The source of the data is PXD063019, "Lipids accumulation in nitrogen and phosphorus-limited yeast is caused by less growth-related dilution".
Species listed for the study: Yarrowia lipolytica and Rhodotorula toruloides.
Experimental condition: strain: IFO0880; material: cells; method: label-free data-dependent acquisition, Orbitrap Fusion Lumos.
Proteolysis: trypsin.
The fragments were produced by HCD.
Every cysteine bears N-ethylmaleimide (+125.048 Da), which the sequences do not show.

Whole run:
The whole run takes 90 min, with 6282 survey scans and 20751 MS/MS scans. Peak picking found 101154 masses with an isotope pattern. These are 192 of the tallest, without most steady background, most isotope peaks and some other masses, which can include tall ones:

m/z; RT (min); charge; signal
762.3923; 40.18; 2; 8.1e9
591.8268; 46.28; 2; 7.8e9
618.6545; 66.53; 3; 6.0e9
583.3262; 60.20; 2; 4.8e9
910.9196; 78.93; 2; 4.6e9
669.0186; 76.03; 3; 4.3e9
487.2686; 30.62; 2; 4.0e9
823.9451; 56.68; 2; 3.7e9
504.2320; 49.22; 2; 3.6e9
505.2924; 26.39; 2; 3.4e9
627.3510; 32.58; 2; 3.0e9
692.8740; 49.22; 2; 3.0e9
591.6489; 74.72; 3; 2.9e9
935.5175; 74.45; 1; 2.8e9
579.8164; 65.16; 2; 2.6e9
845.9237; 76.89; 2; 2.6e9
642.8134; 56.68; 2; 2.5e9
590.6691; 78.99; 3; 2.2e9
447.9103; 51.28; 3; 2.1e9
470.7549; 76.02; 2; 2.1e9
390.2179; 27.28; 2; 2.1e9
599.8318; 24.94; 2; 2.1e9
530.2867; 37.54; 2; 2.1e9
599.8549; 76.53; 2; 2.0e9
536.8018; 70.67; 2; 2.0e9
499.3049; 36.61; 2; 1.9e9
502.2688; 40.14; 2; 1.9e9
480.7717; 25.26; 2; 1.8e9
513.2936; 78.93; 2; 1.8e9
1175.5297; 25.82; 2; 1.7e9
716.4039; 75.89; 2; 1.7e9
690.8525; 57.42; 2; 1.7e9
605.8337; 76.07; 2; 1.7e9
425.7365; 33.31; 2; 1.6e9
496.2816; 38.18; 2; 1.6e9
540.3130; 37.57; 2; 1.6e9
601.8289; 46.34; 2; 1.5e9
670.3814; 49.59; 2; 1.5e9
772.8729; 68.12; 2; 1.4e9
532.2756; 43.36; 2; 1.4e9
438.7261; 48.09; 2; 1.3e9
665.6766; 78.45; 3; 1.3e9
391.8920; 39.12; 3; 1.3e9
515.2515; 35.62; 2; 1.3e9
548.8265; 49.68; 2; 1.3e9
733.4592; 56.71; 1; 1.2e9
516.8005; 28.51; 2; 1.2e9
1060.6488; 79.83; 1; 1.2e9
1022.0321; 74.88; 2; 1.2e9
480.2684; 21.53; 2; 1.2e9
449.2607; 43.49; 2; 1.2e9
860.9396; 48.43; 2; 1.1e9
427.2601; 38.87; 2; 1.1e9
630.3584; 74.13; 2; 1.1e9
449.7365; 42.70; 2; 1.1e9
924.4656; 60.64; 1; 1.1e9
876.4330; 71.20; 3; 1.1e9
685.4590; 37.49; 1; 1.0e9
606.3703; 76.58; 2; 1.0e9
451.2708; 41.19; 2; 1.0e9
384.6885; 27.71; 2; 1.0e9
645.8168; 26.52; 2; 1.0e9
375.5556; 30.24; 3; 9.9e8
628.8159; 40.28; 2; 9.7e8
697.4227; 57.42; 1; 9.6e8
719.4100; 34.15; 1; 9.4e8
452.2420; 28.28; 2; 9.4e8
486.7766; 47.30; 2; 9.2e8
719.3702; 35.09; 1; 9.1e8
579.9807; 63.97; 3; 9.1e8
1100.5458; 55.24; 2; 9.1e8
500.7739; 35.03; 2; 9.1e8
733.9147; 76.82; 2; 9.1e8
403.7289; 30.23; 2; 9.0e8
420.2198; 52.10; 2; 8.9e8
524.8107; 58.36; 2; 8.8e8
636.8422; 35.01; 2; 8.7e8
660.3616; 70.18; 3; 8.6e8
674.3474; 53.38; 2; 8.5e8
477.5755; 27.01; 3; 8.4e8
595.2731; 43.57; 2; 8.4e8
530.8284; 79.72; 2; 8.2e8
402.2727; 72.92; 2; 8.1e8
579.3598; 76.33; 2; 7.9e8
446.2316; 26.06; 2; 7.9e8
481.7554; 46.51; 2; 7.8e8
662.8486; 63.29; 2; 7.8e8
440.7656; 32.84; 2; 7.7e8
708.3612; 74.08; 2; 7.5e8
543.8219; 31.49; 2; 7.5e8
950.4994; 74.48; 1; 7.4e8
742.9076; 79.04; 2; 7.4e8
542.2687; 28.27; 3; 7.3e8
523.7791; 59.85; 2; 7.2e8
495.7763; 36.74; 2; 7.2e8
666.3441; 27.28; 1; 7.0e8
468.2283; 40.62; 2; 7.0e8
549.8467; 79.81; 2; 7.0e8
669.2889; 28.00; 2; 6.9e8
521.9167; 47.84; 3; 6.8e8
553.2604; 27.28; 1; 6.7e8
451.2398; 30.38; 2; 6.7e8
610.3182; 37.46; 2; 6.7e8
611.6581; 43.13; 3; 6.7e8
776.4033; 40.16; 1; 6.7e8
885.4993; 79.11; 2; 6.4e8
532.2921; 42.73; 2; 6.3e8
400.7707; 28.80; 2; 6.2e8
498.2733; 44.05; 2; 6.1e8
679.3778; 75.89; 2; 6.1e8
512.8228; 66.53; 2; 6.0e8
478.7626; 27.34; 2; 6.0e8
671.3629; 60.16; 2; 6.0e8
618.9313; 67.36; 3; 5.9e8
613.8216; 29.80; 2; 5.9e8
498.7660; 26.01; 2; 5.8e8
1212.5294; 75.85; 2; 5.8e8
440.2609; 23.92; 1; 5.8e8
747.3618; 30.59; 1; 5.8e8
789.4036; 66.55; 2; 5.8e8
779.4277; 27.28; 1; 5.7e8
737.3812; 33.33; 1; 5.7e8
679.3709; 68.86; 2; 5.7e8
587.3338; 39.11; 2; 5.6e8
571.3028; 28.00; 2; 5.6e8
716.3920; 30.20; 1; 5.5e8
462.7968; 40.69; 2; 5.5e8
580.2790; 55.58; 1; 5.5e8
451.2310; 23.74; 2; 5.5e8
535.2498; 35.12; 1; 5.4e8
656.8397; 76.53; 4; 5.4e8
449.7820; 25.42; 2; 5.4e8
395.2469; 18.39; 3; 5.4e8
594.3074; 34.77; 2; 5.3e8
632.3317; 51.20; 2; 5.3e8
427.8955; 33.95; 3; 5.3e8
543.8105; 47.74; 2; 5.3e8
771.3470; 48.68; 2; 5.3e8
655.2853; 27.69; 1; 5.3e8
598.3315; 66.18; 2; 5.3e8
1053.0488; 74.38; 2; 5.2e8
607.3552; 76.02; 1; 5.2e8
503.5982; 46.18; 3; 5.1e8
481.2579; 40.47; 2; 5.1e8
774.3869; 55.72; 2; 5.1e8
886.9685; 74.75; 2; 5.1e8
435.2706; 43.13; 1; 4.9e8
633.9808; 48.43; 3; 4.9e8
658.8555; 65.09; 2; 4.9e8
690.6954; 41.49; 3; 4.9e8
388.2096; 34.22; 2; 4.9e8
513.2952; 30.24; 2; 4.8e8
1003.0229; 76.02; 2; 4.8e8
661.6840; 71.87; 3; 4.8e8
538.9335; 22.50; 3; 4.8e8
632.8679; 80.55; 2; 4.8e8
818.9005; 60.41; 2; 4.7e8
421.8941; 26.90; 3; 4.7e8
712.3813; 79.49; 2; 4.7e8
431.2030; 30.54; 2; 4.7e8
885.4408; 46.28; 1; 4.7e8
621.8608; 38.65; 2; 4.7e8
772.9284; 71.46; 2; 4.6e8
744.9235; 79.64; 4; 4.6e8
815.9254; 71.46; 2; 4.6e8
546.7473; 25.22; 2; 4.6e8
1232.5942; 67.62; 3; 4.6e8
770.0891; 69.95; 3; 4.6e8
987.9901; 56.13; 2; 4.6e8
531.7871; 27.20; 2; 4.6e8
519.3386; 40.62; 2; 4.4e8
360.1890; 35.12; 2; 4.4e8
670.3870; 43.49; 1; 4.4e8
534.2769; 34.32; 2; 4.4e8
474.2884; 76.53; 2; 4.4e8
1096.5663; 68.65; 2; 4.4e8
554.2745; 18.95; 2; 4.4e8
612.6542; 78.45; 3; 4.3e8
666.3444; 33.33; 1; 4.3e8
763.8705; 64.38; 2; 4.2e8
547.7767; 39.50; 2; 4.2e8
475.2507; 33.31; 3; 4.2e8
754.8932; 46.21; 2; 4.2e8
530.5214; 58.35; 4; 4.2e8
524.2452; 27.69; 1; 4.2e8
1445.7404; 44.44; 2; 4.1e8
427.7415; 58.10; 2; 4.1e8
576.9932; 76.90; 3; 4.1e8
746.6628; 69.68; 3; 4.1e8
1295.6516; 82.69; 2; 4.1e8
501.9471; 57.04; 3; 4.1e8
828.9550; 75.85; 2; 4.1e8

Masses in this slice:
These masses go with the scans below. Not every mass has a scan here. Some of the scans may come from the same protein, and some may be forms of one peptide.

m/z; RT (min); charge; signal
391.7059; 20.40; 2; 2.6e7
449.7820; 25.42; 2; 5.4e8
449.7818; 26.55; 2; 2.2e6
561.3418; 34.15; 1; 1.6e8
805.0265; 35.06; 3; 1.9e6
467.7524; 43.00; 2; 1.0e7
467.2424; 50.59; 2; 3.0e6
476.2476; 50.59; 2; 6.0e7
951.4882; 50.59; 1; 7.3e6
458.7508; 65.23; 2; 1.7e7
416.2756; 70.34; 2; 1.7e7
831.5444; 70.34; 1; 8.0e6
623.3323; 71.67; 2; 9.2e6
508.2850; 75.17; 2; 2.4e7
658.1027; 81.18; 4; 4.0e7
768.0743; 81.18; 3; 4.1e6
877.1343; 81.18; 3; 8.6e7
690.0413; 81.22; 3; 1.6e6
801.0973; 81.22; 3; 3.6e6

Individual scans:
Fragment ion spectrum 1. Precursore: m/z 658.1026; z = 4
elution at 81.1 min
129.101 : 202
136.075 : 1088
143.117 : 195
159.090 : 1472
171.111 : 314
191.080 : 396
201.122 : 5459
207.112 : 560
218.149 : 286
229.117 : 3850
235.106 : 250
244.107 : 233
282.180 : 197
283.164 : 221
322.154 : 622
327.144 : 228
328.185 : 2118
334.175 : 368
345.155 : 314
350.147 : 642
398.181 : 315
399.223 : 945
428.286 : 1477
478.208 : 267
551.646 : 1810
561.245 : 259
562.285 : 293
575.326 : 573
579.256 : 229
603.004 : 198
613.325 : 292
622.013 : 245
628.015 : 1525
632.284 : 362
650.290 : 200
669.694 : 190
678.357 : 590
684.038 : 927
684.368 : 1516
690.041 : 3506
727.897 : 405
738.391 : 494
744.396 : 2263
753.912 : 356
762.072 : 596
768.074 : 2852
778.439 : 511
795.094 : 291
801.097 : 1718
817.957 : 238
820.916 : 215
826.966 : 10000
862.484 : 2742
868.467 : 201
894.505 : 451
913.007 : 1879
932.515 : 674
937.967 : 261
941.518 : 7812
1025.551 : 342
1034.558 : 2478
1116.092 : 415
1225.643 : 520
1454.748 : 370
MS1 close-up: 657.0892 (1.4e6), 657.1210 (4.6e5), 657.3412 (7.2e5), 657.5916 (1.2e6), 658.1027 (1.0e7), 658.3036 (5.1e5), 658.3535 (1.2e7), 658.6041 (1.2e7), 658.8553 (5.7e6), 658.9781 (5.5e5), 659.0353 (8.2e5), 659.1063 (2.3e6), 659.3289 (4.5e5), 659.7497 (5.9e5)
Ion assignments: 218.149 = y2, 428.286 = y4, 894.505 = y8, 778.439 = y14 2+, 826.966 = y15 2+, 551.646 = y15 3+, 862.484 = y16 2+, 575.326 = y16 3+, 913.007 = y17 2+, 941.518 = y18 2+, 628.015 = y18 3+, 1034.558 = y19 2+, 690.041 = y19 3+, 1116.092 = y20 2+, 744.396 = y20 3+, 768.074 = y21 3+, 801.097 = y22 3+, 229.117 = b2, 328.185 = b3, 399.223 = b4, 562.285 = b5, 129.101 = y1-H2O, 817.957 = y15-H2O 2+, 932.515 = y18-H2O 2+, 1025.551 = y19-H2O 2+, 201.122 = a2, 143.117 = internal VA-CO, 171.111 = internal VA, 207.112 = internal AY-CO, 235.106 = internal AY, 244.107 = internal WG, 282.180 = internal PLA, 322.154 = internal YW-CO, 327.144 = internal WGT-H2O, 334.175 = internal VAY, 345.155 = internal WGT, 350.147 = internal YW, 478.208 = internal AYWG, 136.075 = imm Y, 159.090 = imm W
ID: DLVAYWGTAPTGRPHLGYFVPLAK
ID confidence: secure, 99%

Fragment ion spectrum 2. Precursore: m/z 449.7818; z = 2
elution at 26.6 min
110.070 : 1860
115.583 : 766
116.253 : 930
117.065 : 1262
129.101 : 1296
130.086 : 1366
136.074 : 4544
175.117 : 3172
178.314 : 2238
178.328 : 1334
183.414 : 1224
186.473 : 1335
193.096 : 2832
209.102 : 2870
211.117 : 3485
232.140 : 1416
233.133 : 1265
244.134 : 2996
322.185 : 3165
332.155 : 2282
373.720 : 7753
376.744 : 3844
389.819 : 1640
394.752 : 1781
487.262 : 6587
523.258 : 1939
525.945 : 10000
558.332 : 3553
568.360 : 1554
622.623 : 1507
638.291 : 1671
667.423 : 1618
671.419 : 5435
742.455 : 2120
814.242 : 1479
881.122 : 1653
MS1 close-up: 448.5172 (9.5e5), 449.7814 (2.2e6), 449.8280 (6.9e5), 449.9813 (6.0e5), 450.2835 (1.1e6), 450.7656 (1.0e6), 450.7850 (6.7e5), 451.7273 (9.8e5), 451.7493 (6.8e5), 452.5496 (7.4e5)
Ion assignments: 175.117 = y1, 232.140 = y2, 558.332 = y6, 671.419 = y7, 568.360 = b6, 667.423 = b7, 211.117 = b2-NH3
ID: ARLGAVVGR
ID confidence: probable, 90%

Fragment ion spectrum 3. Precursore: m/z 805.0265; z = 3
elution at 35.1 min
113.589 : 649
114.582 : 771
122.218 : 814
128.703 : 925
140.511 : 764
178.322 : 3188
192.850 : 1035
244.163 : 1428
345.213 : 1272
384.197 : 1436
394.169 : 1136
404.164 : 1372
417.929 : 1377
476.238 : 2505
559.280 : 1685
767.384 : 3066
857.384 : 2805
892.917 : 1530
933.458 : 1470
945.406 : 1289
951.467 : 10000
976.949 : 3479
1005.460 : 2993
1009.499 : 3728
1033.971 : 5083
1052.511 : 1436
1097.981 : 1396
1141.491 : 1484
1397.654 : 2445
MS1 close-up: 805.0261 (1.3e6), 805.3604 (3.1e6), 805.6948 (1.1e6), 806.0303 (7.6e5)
Ion assignments: -
ID: no confident match

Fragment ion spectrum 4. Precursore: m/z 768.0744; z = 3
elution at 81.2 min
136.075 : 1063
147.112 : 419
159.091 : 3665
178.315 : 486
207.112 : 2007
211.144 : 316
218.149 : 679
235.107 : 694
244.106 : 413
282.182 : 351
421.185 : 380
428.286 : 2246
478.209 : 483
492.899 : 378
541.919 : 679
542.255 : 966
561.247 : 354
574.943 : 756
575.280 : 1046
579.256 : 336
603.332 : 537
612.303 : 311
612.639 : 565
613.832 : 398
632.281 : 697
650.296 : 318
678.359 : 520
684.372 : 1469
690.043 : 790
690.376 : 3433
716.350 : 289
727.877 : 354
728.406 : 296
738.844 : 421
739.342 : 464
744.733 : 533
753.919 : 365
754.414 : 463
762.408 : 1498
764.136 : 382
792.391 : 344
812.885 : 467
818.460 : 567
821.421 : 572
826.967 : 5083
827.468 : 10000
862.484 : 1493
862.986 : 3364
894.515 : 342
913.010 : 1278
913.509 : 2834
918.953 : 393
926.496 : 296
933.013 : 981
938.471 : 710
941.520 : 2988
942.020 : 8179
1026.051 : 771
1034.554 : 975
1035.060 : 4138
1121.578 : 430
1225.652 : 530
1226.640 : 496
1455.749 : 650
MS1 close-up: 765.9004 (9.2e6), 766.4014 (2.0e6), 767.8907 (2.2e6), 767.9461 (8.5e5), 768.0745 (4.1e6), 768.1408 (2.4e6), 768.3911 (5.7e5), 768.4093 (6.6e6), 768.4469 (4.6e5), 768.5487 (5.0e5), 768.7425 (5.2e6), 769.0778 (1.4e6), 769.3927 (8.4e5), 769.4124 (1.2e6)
Relative to scan 1, the neutral mass is about 327.18 Da lighter. The two peak together, so the shorter may have broken off the longer in the ion source. The peaks in common include that scan's y4, y8, y15 2+, y16 2+, y17 2+, y18 2+, y19 2+ and y19 3+. Shifted by that mass: scan 1's b5 to 235.107 (b2 here).
Ion assignments: 147.112 = y1, 218.149 = y2, 428.286 = y4, 894.515 = y8, 826.967 = y15 2+, 862.484 = y16 2+, 913.010 = y17 2+, 941.520 = y18 2+, 1034.554 = y19 2+, 690.043 = y19 3+, 235.107 = b2, 421.185 = b3, 478.209 = b4, 579.256 = b5, 650.296 = b6, 818.460 = y15-NH3 2+, 933.013 = y18-NH3 2+, 1026.051 = y19-NH3 2+, 561.247 = b5-H2O, 632.281 = b6-H2O, 207.112 = a2, 762.408 = precursor-NH3 3+, 282.182 = internal PLA, 136.075 = imm Y, 159.091 = imm W, 827.468 = y15 2+ isotope
ID: AYWGTAPTGRPHLGYFVPLAK
ID confidence: probable, 90%

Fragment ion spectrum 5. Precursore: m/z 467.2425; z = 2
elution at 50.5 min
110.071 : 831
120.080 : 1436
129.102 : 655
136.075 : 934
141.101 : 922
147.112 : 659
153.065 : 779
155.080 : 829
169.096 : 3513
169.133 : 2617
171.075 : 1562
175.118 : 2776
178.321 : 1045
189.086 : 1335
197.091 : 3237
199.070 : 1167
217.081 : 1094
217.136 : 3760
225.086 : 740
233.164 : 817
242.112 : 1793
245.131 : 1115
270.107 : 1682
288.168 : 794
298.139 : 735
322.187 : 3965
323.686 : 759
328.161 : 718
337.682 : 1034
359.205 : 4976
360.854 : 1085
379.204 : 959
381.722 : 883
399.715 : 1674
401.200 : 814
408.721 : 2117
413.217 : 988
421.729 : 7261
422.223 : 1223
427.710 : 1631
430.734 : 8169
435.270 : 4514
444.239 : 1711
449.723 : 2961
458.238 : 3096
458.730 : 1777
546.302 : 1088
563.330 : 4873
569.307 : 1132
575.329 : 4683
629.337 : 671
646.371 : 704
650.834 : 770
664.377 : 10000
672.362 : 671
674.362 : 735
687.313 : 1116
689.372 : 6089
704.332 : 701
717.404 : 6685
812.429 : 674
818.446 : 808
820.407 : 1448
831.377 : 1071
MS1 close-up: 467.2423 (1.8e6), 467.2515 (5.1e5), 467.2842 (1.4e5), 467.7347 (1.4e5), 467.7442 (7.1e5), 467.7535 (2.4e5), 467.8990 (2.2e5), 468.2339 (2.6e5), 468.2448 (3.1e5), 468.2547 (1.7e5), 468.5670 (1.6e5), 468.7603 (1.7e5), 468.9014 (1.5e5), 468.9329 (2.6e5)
Ion assignments: 175.118 = y1, 322.187 = y2, 435.270 = y3, 563.330 = y4, 664.377 = y5, 199.070 = b2, 270.107 = b3, 546.302 = y4-NH3, 646.371 = y5-H2O, 323.686 = y5-H2O 2+, 717.404 = y6-H2O, 359.205 = y6-H2O 2+, 818.446 = y7-H2O, 171.075 = a2, 242.112 = a3, 458.238 = precursor-H2O 2+, 458.730 = precursor-NH3 2+, 120.080 = imm F
ID: N(-17.03)TATQLFR
ID confidence: favoured, 75%

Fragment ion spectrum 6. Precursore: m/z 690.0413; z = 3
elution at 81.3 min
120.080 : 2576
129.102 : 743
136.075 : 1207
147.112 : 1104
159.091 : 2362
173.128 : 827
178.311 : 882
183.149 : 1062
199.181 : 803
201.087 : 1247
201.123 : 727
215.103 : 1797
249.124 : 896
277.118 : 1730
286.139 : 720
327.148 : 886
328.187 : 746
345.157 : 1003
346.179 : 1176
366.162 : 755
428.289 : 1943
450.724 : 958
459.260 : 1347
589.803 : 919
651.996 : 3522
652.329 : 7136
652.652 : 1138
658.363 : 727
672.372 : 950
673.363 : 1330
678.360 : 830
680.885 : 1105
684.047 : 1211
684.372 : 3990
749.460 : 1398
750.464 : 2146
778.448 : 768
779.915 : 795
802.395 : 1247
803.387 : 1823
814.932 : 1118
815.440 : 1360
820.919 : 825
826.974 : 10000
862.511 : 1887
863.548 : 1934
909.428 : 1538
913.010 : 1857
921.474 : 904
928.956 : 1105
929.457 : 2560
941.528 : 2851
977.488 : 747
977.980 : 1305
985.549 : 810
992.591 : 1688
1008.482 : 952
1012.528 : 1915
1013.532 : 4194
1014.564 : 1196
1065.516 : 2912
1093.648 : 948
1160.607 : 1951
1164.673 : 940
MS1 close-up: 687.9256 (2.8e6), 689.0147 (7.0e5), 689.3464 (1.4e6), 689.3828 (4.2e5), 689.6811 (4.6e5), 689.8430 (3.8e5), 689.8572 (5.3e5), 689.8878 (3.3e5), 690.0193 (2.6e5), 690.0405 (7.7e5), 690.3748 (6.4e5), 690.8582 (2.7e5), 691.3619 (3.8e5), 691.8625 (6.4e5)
Relative to scan 4, the neutral mass is about 234.10 Da lighter. Recurring here: scan 4's y1, y4, y15 2+, y17 2+ and y18 2+. Moved by the same mass: that scan's b5 to 345.157 (b3 here).
Ion assignments: 147.112 = y1, 428.289 = y4, 778.448 = y14 2+, 826.974 = y15 2+, 913.010 = y17 2+, 941.528 = y18 2+, 345.157 = b3, 820.919 = b15 2+, 129.102 = y1-H2O, 201.123 = y2-NH3, 327.148 = b3-H2O, 684.047 = precursor-H2O 3+, 684.372 = precursor-NH3 3+, 120.080 = imm F, 136.075 = imm Y, 159.091 = imm W
ID: WGTAPTGRPHLGYFVPLAK
ID confidence: probable, 90%

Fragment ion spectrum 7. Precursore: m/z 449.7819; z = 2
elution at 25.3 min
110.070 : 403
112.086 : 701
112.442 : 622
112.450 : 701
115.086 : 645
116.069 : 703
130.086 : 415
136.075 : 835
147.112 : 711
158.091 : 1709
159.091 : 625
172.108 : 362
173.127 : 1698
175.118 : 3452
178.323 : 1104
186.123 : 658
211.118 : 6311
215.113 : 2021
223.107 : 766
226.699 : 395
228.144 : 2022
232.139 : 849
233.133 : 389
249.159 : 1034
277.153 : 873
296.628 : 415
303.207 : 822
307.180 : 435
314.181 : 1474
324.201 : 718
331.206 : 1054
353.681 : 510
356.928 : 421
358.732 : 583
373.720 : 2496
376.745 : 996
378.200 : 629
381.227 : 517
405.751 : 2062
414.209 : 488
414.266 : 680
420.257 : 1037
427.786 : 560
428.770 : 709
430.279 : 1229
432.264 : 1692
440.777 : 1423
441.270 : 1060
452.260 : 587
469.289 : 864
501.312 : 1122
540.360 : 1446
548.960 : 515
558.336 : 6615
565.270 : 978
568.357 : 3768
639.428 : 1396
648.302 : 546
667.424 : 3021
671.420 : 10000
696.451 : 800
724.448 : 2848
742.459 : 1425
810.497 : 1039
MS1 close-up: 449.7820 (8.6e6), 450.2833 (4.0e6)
The same precursor as scan 2. Recurring here: that scan's b6, b7, y1, y2, y6 and y7.
Ion assignments: 175.118 = y1, 232.139 = y2, 331.206 = y3, 430.279 = y4, 501.312 = y5, 558.336 = y6, 671.420 = y7, 414.266 = y8 2+, 228.144 = b2, 469.289 = b5, 568.357 = b6, 667.424 = b7, 724.448 = b8, 158.091 = y1-NH3, 215.113 = y2-NH3, 314.181 = y3-NH3, 810.497 = y8-NH3, 405.751 = y8-NH3 2+, 211.118 = b2-NH3, 324.201 = b3-NH3, 381.227 = b4-NH3, 452.260 = b5-NH3, 540.360 = a6, 639.428 = a7, 696.451 = a8, 440.777 = precursor-H2O 2+, 441.270 = precursor-NH3 2+, 112.086 = imm R-NH3
ID: ARLGAVVGR
ID confidence: secure, 99%

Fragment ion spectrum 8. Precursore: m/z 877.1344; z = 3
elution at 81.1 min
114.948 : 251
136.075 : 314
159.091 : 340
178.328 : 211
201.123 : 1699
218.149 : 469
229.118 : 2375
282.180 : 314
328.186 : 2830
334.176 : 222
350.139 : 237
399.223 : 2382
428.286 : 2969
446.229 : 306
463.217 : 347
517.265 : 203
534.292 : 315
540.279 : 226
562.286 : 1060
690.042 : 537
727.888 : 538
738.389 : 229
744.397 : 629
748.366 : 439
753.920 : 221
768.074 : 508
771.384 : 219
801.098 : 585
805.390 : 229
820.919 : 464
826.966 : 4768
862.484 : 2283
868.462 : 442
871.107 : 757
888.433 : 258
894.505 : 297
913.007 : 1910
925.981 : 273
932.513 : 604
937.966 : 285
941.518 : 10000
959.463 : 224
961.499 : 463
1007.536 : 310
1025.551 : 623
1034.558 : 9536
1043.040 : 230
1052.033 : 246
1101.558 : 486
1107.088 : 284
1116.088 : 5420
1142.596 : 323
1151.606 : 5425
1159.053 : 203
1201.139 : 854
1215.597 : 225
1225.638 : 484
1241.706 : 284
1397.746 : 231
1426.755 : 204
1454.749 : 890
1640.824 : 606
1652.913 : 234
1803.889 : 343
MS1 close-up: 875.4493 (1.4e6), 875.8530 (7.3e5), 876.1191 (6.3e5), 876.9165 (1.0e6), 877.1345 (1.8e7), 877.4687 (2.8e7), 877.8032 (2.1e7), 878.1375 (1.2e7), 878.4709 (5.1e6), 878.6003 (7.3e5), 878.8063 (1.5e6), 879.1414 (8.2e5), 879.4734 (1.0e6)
Same neutral mass as scan 1, at another charge and at about the same time. Recurring here: scan 1's y15 2+, y16 2+, y17 2+, y18 2+, y19 2+, y20 2+, y21 3+ and y22 3+.
Ion assignments: 218.149 = y2, 428.286 = y4, 894.505 = y8, 1241.706 = y11, 1652.913 = y15, 826.966 = y15 2+, 862.484 = y16 2+, 913.007 = y17 2+, 941.518 = y18 2+, 1034.558 = y19 2+, 1116.088 = y20 2+, 1151.606 = y21 2+, 768.074 = y21 3+, 1201.139 = y22 2+, 801.098 = y22 3+, 229.118 = b2, 328.186 = b3, 399.223 = b4, 562.286 = b5, 748.366 = b6, 805.390 = b7, 1052.033 = b19 2+, 1101.558 = b20 2+, 932.513 = y18-H2O 2+, 1025.551 = y19-H2O 2+, 1107.088 = y20-H2O 2+, 1142.596 = y21-H2O 2+, 959.463 = b9-H2O, 201.123 = a2, 534.292 = a5, 282.180 = internal PLA, 334.176 = internal VAY, 136.075 = imm Y, 159.091 = imm W
ID: DLVAYWGTAPTGRPHLGYFVPLAK
ID confidence: secure, 99%

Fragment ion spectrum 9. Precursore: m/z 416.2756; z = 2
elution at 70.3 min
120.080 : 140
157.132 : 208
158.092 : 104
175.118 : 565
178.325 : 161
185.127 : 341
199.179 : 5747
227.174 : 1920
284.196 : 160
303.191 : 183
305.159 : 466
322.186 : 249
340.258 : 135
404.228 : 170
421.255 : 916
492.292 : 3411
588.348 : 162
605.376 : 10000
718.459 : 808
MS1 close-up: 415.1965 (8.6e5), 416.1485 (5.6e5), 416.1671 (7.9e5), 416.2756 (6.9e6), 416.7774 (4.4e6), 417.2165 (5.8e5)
Ion assignments: 175.118 = y1, 322.186 = y2, 421.255 = y3, 492.292 = y4, 605.376 = y5, 303.191 = y5 2+, 718.459 = y6, 227.174 = b2, 340.258 = b3, 158.092 = y1-NH3, 305.159 = y2-NH3, 404.228 = y3-NH3, 588.348 = y5-NH3, 199.179 = a2, 157.132 = internal IA-CO, 185.127 = internal IA, 284.196 = internal IAV, 120.080 = imm F
ID: LIIAVFR
ID confidence: secure, 99%

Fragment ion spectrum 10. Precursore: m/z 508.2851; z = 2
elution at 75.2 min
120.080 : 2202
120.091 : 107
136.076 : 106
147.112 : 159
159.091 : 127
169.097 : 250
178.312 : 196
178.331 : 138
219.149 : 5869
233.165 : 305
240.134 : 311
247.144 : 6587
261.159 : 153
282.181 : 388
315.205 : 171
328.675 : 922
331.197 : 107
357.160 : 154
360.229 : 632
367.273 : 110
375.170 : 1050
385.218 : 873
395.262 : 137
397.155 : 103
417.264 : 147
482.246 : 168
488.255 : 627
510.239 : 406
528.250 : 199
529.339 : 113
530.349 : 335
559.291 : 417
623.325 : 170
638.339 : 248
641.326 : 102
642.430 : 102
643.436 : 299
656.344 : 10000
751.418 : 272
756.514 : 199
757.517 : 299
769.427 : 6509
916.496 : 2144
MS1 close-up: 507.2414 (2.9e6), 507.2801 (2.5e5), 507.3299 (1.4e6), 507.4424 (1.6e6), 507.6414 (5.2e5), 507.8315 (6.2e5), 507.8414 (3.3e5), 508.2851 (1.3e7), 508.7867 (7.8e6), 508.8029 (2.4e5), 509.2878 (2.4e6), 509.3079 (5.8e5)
Ion assignments: 147.112 = y1, 375.170 = y2, 488.255 = y3, 559.291 = y4, 656.344 = y5, 328.675 = y5 2+, 769.427 = y6, 385.218 = y6 2+, 916.496 = y7, 247.144 = b2, 360.229 = b3, 357.160 = y2-H2O, 219.149 = a2, 169.097 = internal PA, 233.165 = internal FL-CO, 261.159 = internal FL, 282.181 = internal LPA, 510.239 = internal PALC, 120.080 = imm F
ID: VFLPALCK
ID confidence: secure, 99%

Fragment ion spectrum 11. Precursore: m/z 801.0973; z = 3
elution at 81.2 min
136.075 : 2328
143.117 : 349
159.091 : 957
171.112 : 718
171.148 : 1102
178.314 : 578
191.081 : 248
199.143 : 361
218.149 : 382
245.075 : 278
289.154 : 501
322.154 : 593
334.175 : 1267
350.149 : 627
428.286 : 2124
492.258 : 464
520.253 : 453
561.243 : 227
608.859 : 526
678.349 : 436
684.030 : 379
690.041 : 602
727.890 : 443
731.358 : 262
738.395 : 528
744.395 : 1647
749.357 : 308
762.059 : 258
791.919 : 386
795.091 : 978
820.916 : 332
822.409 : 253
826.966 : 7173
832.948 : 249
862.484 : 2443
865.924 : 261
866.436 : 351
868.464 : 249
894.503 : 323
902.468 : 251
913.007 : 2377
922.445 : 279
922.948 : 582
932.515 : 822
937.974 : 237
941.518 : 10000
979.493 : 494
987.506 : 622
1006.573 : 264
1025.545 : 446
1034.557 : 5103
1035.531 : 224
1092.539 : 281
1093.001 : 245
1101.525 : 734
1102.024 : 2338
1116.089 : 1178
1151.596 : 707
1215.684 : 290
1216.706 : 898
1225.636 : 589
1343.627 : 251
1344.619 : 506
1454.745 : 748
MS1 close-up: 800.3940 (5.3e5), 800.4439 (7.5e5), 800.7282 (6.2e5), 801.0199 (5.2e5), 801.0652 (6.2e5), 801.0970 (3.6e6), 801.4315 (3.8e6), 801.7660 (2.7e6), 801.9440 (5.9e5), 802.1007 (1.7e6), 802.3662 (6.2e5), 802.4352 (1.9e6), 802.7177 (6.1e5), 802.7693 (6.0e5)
Relative to scan 4, this peptide measures about 99.07 Da heavier. The peaks in common include scan 4's y4, y8, y15 2+, y16 2+, y17 2+, y18 2+, y19 2+ and y19 3+. Shifted by that mass: scan 4's b2 to 334.175 (b3 here), b3 to 520.253 (b4 here), b6 to 749.357 (b7 here).
Ion assignments: 218.149 = y2, 428.286 = y4, 894.503 = y8, 826.966 = y15 2+, 862.484 = y16 2+, 913.007 = y17 2+, 941.518 = y18 2+, 1034.557 = y19 2+, 690.041 = y19 3+, 1116.089 = y20 2+, 744.395 = y20 3+, 171.112 = b2, 334.175 = b3, 520.253 = b4, 749.357 = b7, 937.974 = b17 2+, 987.506 = b18 2+, 932.515 = y18-H2O 2+, 1025.545 = y19-H2O 2+, 143.117 = a2, 492.258 = a4, 795.091 = precursor-H2O 3+, 322.154 = internal YW-CO, 350.149 = internal YW, 136.075 = imm Y, 159.091 = imm W
ID: VAYWGTAPTGRPHLGYFVPLAK
ID confidence: secure, 99%

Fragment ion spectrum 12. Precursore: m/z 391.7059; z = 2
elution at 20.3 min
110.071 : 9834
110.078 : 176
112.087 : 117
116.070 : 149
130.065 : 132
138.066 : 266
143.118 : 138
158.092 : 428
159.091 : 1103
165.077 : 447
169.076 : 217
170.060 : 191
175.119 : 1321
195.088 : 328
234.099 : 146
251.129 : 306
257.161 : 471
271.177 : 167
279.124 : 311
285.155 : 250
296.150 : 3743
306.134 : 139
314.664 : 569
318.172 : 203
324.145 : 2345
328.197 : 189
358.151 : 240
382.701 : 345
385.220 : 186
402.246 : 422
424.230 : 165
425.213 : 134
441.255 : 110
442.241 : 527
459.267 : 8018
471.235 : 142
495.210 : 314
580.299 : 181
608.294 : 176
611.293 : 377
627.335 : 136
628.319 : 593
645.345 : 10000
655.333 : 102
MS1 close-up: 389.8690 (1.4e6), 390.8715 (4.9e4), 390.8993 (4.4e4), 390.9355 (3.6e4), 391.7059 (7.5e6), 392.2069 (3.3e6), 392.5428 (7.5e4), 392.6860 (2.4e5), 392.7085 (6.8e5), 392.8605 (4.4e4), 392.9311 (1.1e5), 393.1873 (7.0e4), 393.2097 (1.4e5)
Ion assignments: 175.119 = y1, 402.246 = y4, 459.267 = y5, 645.345 = y6, 324.145 = b2, 495.210 = b5, 608.294 = b6, 158.092 = y1-NH3, 271.177 = y2-NH3, 328.197 = y3-NH3, 385.220 = y4-NH3, 442.241 = y5-NH3, 628.319 = y6-NH3, 314.664 = y6-NH3 2+, 306.134 = b2-H2O, 296.150 = a2, 580.299 = a6, 382.701 = precursor-H2O 2+, 285.155 = internal GGGI, 358.151 = internal WGGG, 110.071 = imm H, 112.087 = imm R-NH3, 159.091 = imm W
ID: HWGGGIR
ID confidence: secure, 99%

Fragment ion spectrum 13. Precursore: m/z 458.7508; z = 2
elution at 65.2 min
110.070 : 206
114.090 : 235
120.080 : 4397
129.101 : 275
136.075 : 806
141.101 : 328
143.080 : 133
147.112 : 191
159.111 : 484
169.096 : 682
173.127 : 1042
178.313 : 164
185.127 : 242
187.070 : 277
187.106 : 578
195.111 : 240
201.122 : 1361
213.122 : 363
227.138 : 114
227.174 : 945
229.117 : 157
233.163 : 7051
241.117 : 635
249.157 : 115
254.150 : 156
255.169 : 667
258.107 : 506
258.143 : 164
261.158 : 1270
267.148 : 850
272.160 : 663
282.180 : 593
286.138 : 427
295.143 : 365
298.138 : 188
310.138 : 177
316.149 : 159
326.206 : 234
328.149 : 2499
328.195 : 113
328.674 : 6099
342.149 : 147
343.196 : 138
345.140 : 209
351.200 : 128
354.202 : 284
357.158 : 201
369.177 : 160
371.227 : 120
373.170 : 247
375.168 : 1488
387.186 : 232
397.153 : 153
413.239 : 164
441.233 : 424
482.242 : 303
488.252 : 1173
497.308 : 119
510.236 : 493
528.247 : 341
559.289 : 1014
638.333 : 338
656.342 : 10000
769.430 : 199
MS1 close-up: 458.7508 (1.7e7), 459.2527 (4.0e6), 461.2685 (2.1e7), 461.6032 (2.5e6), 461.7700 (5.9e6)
Against scan 10, this peptide measures about 99.07 Da lighter. The peaks in common include scan 10's y1, y2, y3, y4, y5, y5 2+ and y6. Shifted by that mass: that scan's b3 to 261.158 (b2 here).
Ion assignments: 147.112 = y1, 375.168 = y2, 488.252 = y3, 559.289 = y4, 656.342 = y5, 328.674 = y5 2+, 769.430 = y6, 261.158 = b2, 129.101 = y1-H2O, 357.158 = y2-H2O, 233.163 = a2, 141.101 = internal PA-CO, 169.096 = internal PA, 185.127 = internal AL, 282.180 = internal LPA, 342.149 = internal LC, 510.236 = internal PALC, 120.080 = imm F
ID: FLPALCK
ID confidence: secure, 99%

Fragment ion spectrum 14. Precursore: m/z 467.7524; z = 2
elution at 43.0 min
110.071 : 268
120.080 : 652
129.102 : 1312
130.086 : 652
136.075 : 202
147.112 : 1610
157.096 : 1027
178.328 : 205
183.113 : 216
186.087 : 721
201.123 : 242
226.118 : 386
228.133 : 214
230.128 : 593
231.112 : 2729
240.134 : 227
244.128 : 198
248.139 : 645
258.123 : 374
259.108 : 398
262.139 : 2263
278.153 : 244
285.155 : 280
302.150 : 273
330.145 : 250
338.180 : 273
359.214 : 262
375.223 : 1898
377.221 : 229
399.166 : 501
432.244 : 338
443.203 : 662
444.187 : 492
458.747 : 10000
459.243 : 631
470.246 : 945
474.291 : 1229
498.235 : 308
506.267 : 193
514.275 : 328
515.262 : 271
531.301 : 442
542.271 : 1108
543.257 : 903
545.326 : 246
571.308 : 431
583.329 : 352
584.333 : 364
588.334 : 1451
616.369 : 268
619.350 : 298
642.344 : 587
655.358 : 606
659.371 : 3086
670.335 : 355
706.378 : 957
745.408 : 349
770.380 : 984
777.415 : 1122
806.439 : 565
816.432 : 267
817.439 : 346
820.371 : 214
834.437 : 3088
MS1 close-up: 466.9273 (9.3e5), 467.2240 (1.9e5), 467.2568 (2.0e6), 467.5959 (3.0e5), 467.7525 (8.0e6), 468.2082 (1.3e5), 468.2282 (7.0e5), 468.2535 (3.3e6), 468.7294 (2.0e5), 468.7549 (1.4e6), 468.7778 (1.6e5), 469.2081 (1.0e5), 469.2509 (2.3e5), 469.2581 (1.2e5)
Ion assignments: 147.112 = y1, 262.139 = y2, 375.223 = y3, 474.291 = y4, 588.334 = y5, 659.371 = y6, 806.439 = y7, 129.102 = y1-H2O, 130.086 = y1-NH3, 244.128 = y2-H2O, 571.308 = y5-NH3, 642.344 = y6-NH3, 258.123 = b2-H2O, 259.108 = b2-NH3, 330.145 = b3-NH3, 443.203 = b4-H2O, 444.187 = b4-NH3, 542.271 = b5-H2O, 543.257 = b5-NH3, 655.358 = b6-H2O, 770.380 = b7-H2O, 248.139 = a2, 458.747 = precursor-H2O 2+, 459.243 = precursor-NH3 2+, 186.087 = internal AN, 285.155 = internal ANV, 120.080 = imm F
ID: QFANVLDK
ID confidence: secure, 99%

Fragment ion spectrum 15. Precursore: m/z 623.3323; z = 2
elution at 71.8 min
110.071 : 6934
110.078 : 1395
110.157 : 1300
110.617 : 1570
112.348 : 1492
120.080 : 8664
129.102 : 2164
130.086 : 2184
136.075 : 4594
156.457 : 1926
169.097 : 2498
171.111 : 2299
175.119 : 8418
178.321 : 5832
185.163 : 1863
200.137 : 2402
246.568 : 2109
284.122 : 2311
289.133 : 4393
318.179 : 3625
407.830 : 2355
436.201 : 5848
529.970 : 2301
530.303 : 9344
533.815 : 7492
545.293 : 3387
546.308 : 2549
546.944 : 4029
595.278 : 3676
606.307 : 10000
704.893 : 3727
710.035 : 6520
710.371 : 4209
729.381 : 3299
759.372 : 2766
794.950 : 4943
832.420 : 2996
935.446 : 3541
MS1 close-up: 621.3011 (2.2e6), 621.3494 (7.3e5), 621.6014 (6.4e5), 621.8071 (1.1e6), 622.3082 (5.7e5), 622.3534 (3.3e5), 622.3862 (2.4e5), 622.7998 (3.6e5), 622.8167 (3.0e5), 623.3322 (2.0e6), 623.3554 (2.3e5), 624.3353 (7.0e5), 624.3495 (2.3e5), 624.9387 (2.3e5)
Ion assignments: -
ID: no peptide assigned

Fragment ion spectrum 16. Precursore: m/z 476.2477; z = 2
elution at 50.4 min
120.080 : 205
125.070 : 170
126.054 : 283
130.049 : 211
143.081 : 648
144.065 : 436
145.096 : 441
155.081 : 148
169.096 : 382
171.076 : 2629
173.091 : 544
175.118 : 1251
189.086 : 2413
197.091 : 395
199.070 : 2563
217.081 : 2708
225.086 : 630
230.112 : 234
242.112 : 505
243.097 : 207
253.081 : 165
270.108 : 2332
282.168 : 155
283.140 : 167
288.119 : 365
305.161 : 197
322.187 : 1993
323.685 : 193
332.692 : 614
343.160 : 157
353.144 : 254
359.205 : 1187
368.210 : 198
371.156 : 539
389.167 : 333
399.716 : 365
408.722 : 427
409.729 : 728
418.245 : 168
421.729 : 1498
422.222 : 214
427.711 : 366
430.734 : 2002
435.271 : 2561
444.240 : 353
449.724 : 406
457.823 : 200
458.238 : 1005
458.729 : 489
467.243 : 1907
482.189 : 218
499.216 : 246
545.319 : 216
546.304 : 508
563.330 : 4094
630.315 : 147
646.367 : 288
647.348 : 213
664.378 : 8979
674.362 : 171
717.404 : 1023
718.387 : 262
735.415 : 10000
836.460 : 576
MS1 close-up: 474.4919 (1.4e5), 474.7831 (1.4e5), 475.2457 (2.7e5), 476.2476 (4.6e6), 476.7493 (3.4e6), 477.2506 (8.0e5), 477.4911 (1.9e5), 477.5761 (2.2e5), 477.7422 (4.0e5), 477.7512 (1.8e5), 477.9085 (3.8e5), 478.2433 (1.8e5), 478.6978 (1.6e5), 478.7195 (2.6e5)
Ion assignments: 175.118 = y1, 322.187 = y2, 435.271 = y3, 563.330 = y4, 282.168 = y4 2+, 664.378 = y5, 332.692 = y5 2+, 735.415 = y6, 368.210 = y6 2+, 836.460 = y7, 217.081 = b2, 288.119 = b3, 389.167 = b4, 305.161 = y2-NH3, 418.245 = y3-NH3, 545.319 = y4-H2O, 546.304 = y4-NH3, 646.367 = y5-H2O, 647.348 = y5-NH3, 323.685 = y5-H2O 2+, 717.404 = y6-H2O, 718.387 = y6-NH3, 359.205 = y6-H2O 2+, 409.729 = y7-H2O 2+, 199.070 = b2-H2O, 270.108 = b3-H2O, 371.156 = b4-H2O, 499.216 = b5-H2O, 189.086 = a2, 467.243 = precursor-H2O 2+, 145.096 = internal TA-CO, 155.081 = internal TA-H2O, 173.091 = internal TA, 230.112 = internal TQ, 120.080 = imm F
ID: N(+0.98)TATQLFR
ID confidence: secure, 99%

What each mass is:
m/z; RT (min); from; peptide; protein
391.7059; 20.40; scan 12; HWGGGIR; 60S ribosomal protein L8 (A0A061B9L5)
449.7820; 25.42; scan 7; ARLGAVVGR; 60S ribosomal protein L8 (A0A061B9L5)
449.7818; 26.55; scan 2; ARLGAVVGR; 60S ribosomal protein L8 (A0A061B9L5)
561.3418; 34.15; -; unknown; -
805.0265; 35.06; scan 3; unknown; -
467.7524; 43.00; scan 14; QFANVLDK; 60S ribosomal protein L8 (A0A061B9L5)
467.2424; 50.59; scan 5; N(-17.03)TATQLFR (uncertain); 60S ribosomal protein L8 (A0A061B9L5), if the peptide is right
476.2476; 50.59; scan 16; N(+0.98)TATQLFR; 60S ribosomal protein L8 (A0A061B9L5)
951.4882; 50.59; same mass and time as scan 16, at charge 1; N(+0.98)TATQLFR; 60S ribosomal protein L8 (A0A061B9L5)
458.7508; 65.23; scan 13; FLPALCK; 60S ribosomal protein L8 (A0A061B9L5)
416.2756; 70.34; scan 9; LIIAVFR; Tyrosine--tRNA ligase (A0A0K3CHC7)
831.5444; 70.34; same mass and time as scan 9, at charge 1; LIIAVFR; Tyrosine--tRNA ligase (A0A0K3CHC7)
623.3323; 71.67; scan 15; unknown; -
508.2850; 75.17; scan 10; VFLPALCK; 60S ribosomal protein L8 (A0A061B9L5)
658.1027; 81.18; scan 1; DLVAYWGTAPTGRPHLGYFVPLAK; Tyrosine--tRNA ligase (A0A0K3CHC7)
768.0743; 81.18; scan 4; AYWGTAPTGRPHLGYFVPLAK; Tyrosine--tRNA ligase (A0A0K3CHC7)
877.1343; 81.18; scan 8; DLVAYWGTAPTGRPHLGYFVPLAK; Tyrosine--tRNA ligase (A0A0K3CHC7)
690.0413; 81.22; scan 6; WGTAPTGRPHLGYFVPLAK; Tyrosine--tRNA ligase (A0A0K3CHC7)
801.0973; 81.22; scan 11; VAYWGTAPTGRPHLGYFVPLAK; Tyrosine--tRNA ligase (A0A0K3CHC7)

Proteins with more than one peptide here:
- Scans 1, 4, 6, 8, 9 and 11: 5 peptides of Tyrosine--tRNA ligase (FGENESH: predicted gene_9.331, A0A0K3CHC7). These scans cover residues 49-72 and 114-120 of its 433 residues.
- Scans 2, 7, 10, 12, 13, 14 and 16: 6 peptides of 60S ribosomal protein L8 (RHTO0S_09e06436g, A0A061B9L5). These scans cover residues 75-90, 162-169, 182-190 and 230-236 of its 262 residues. Scan 5 may belong here too.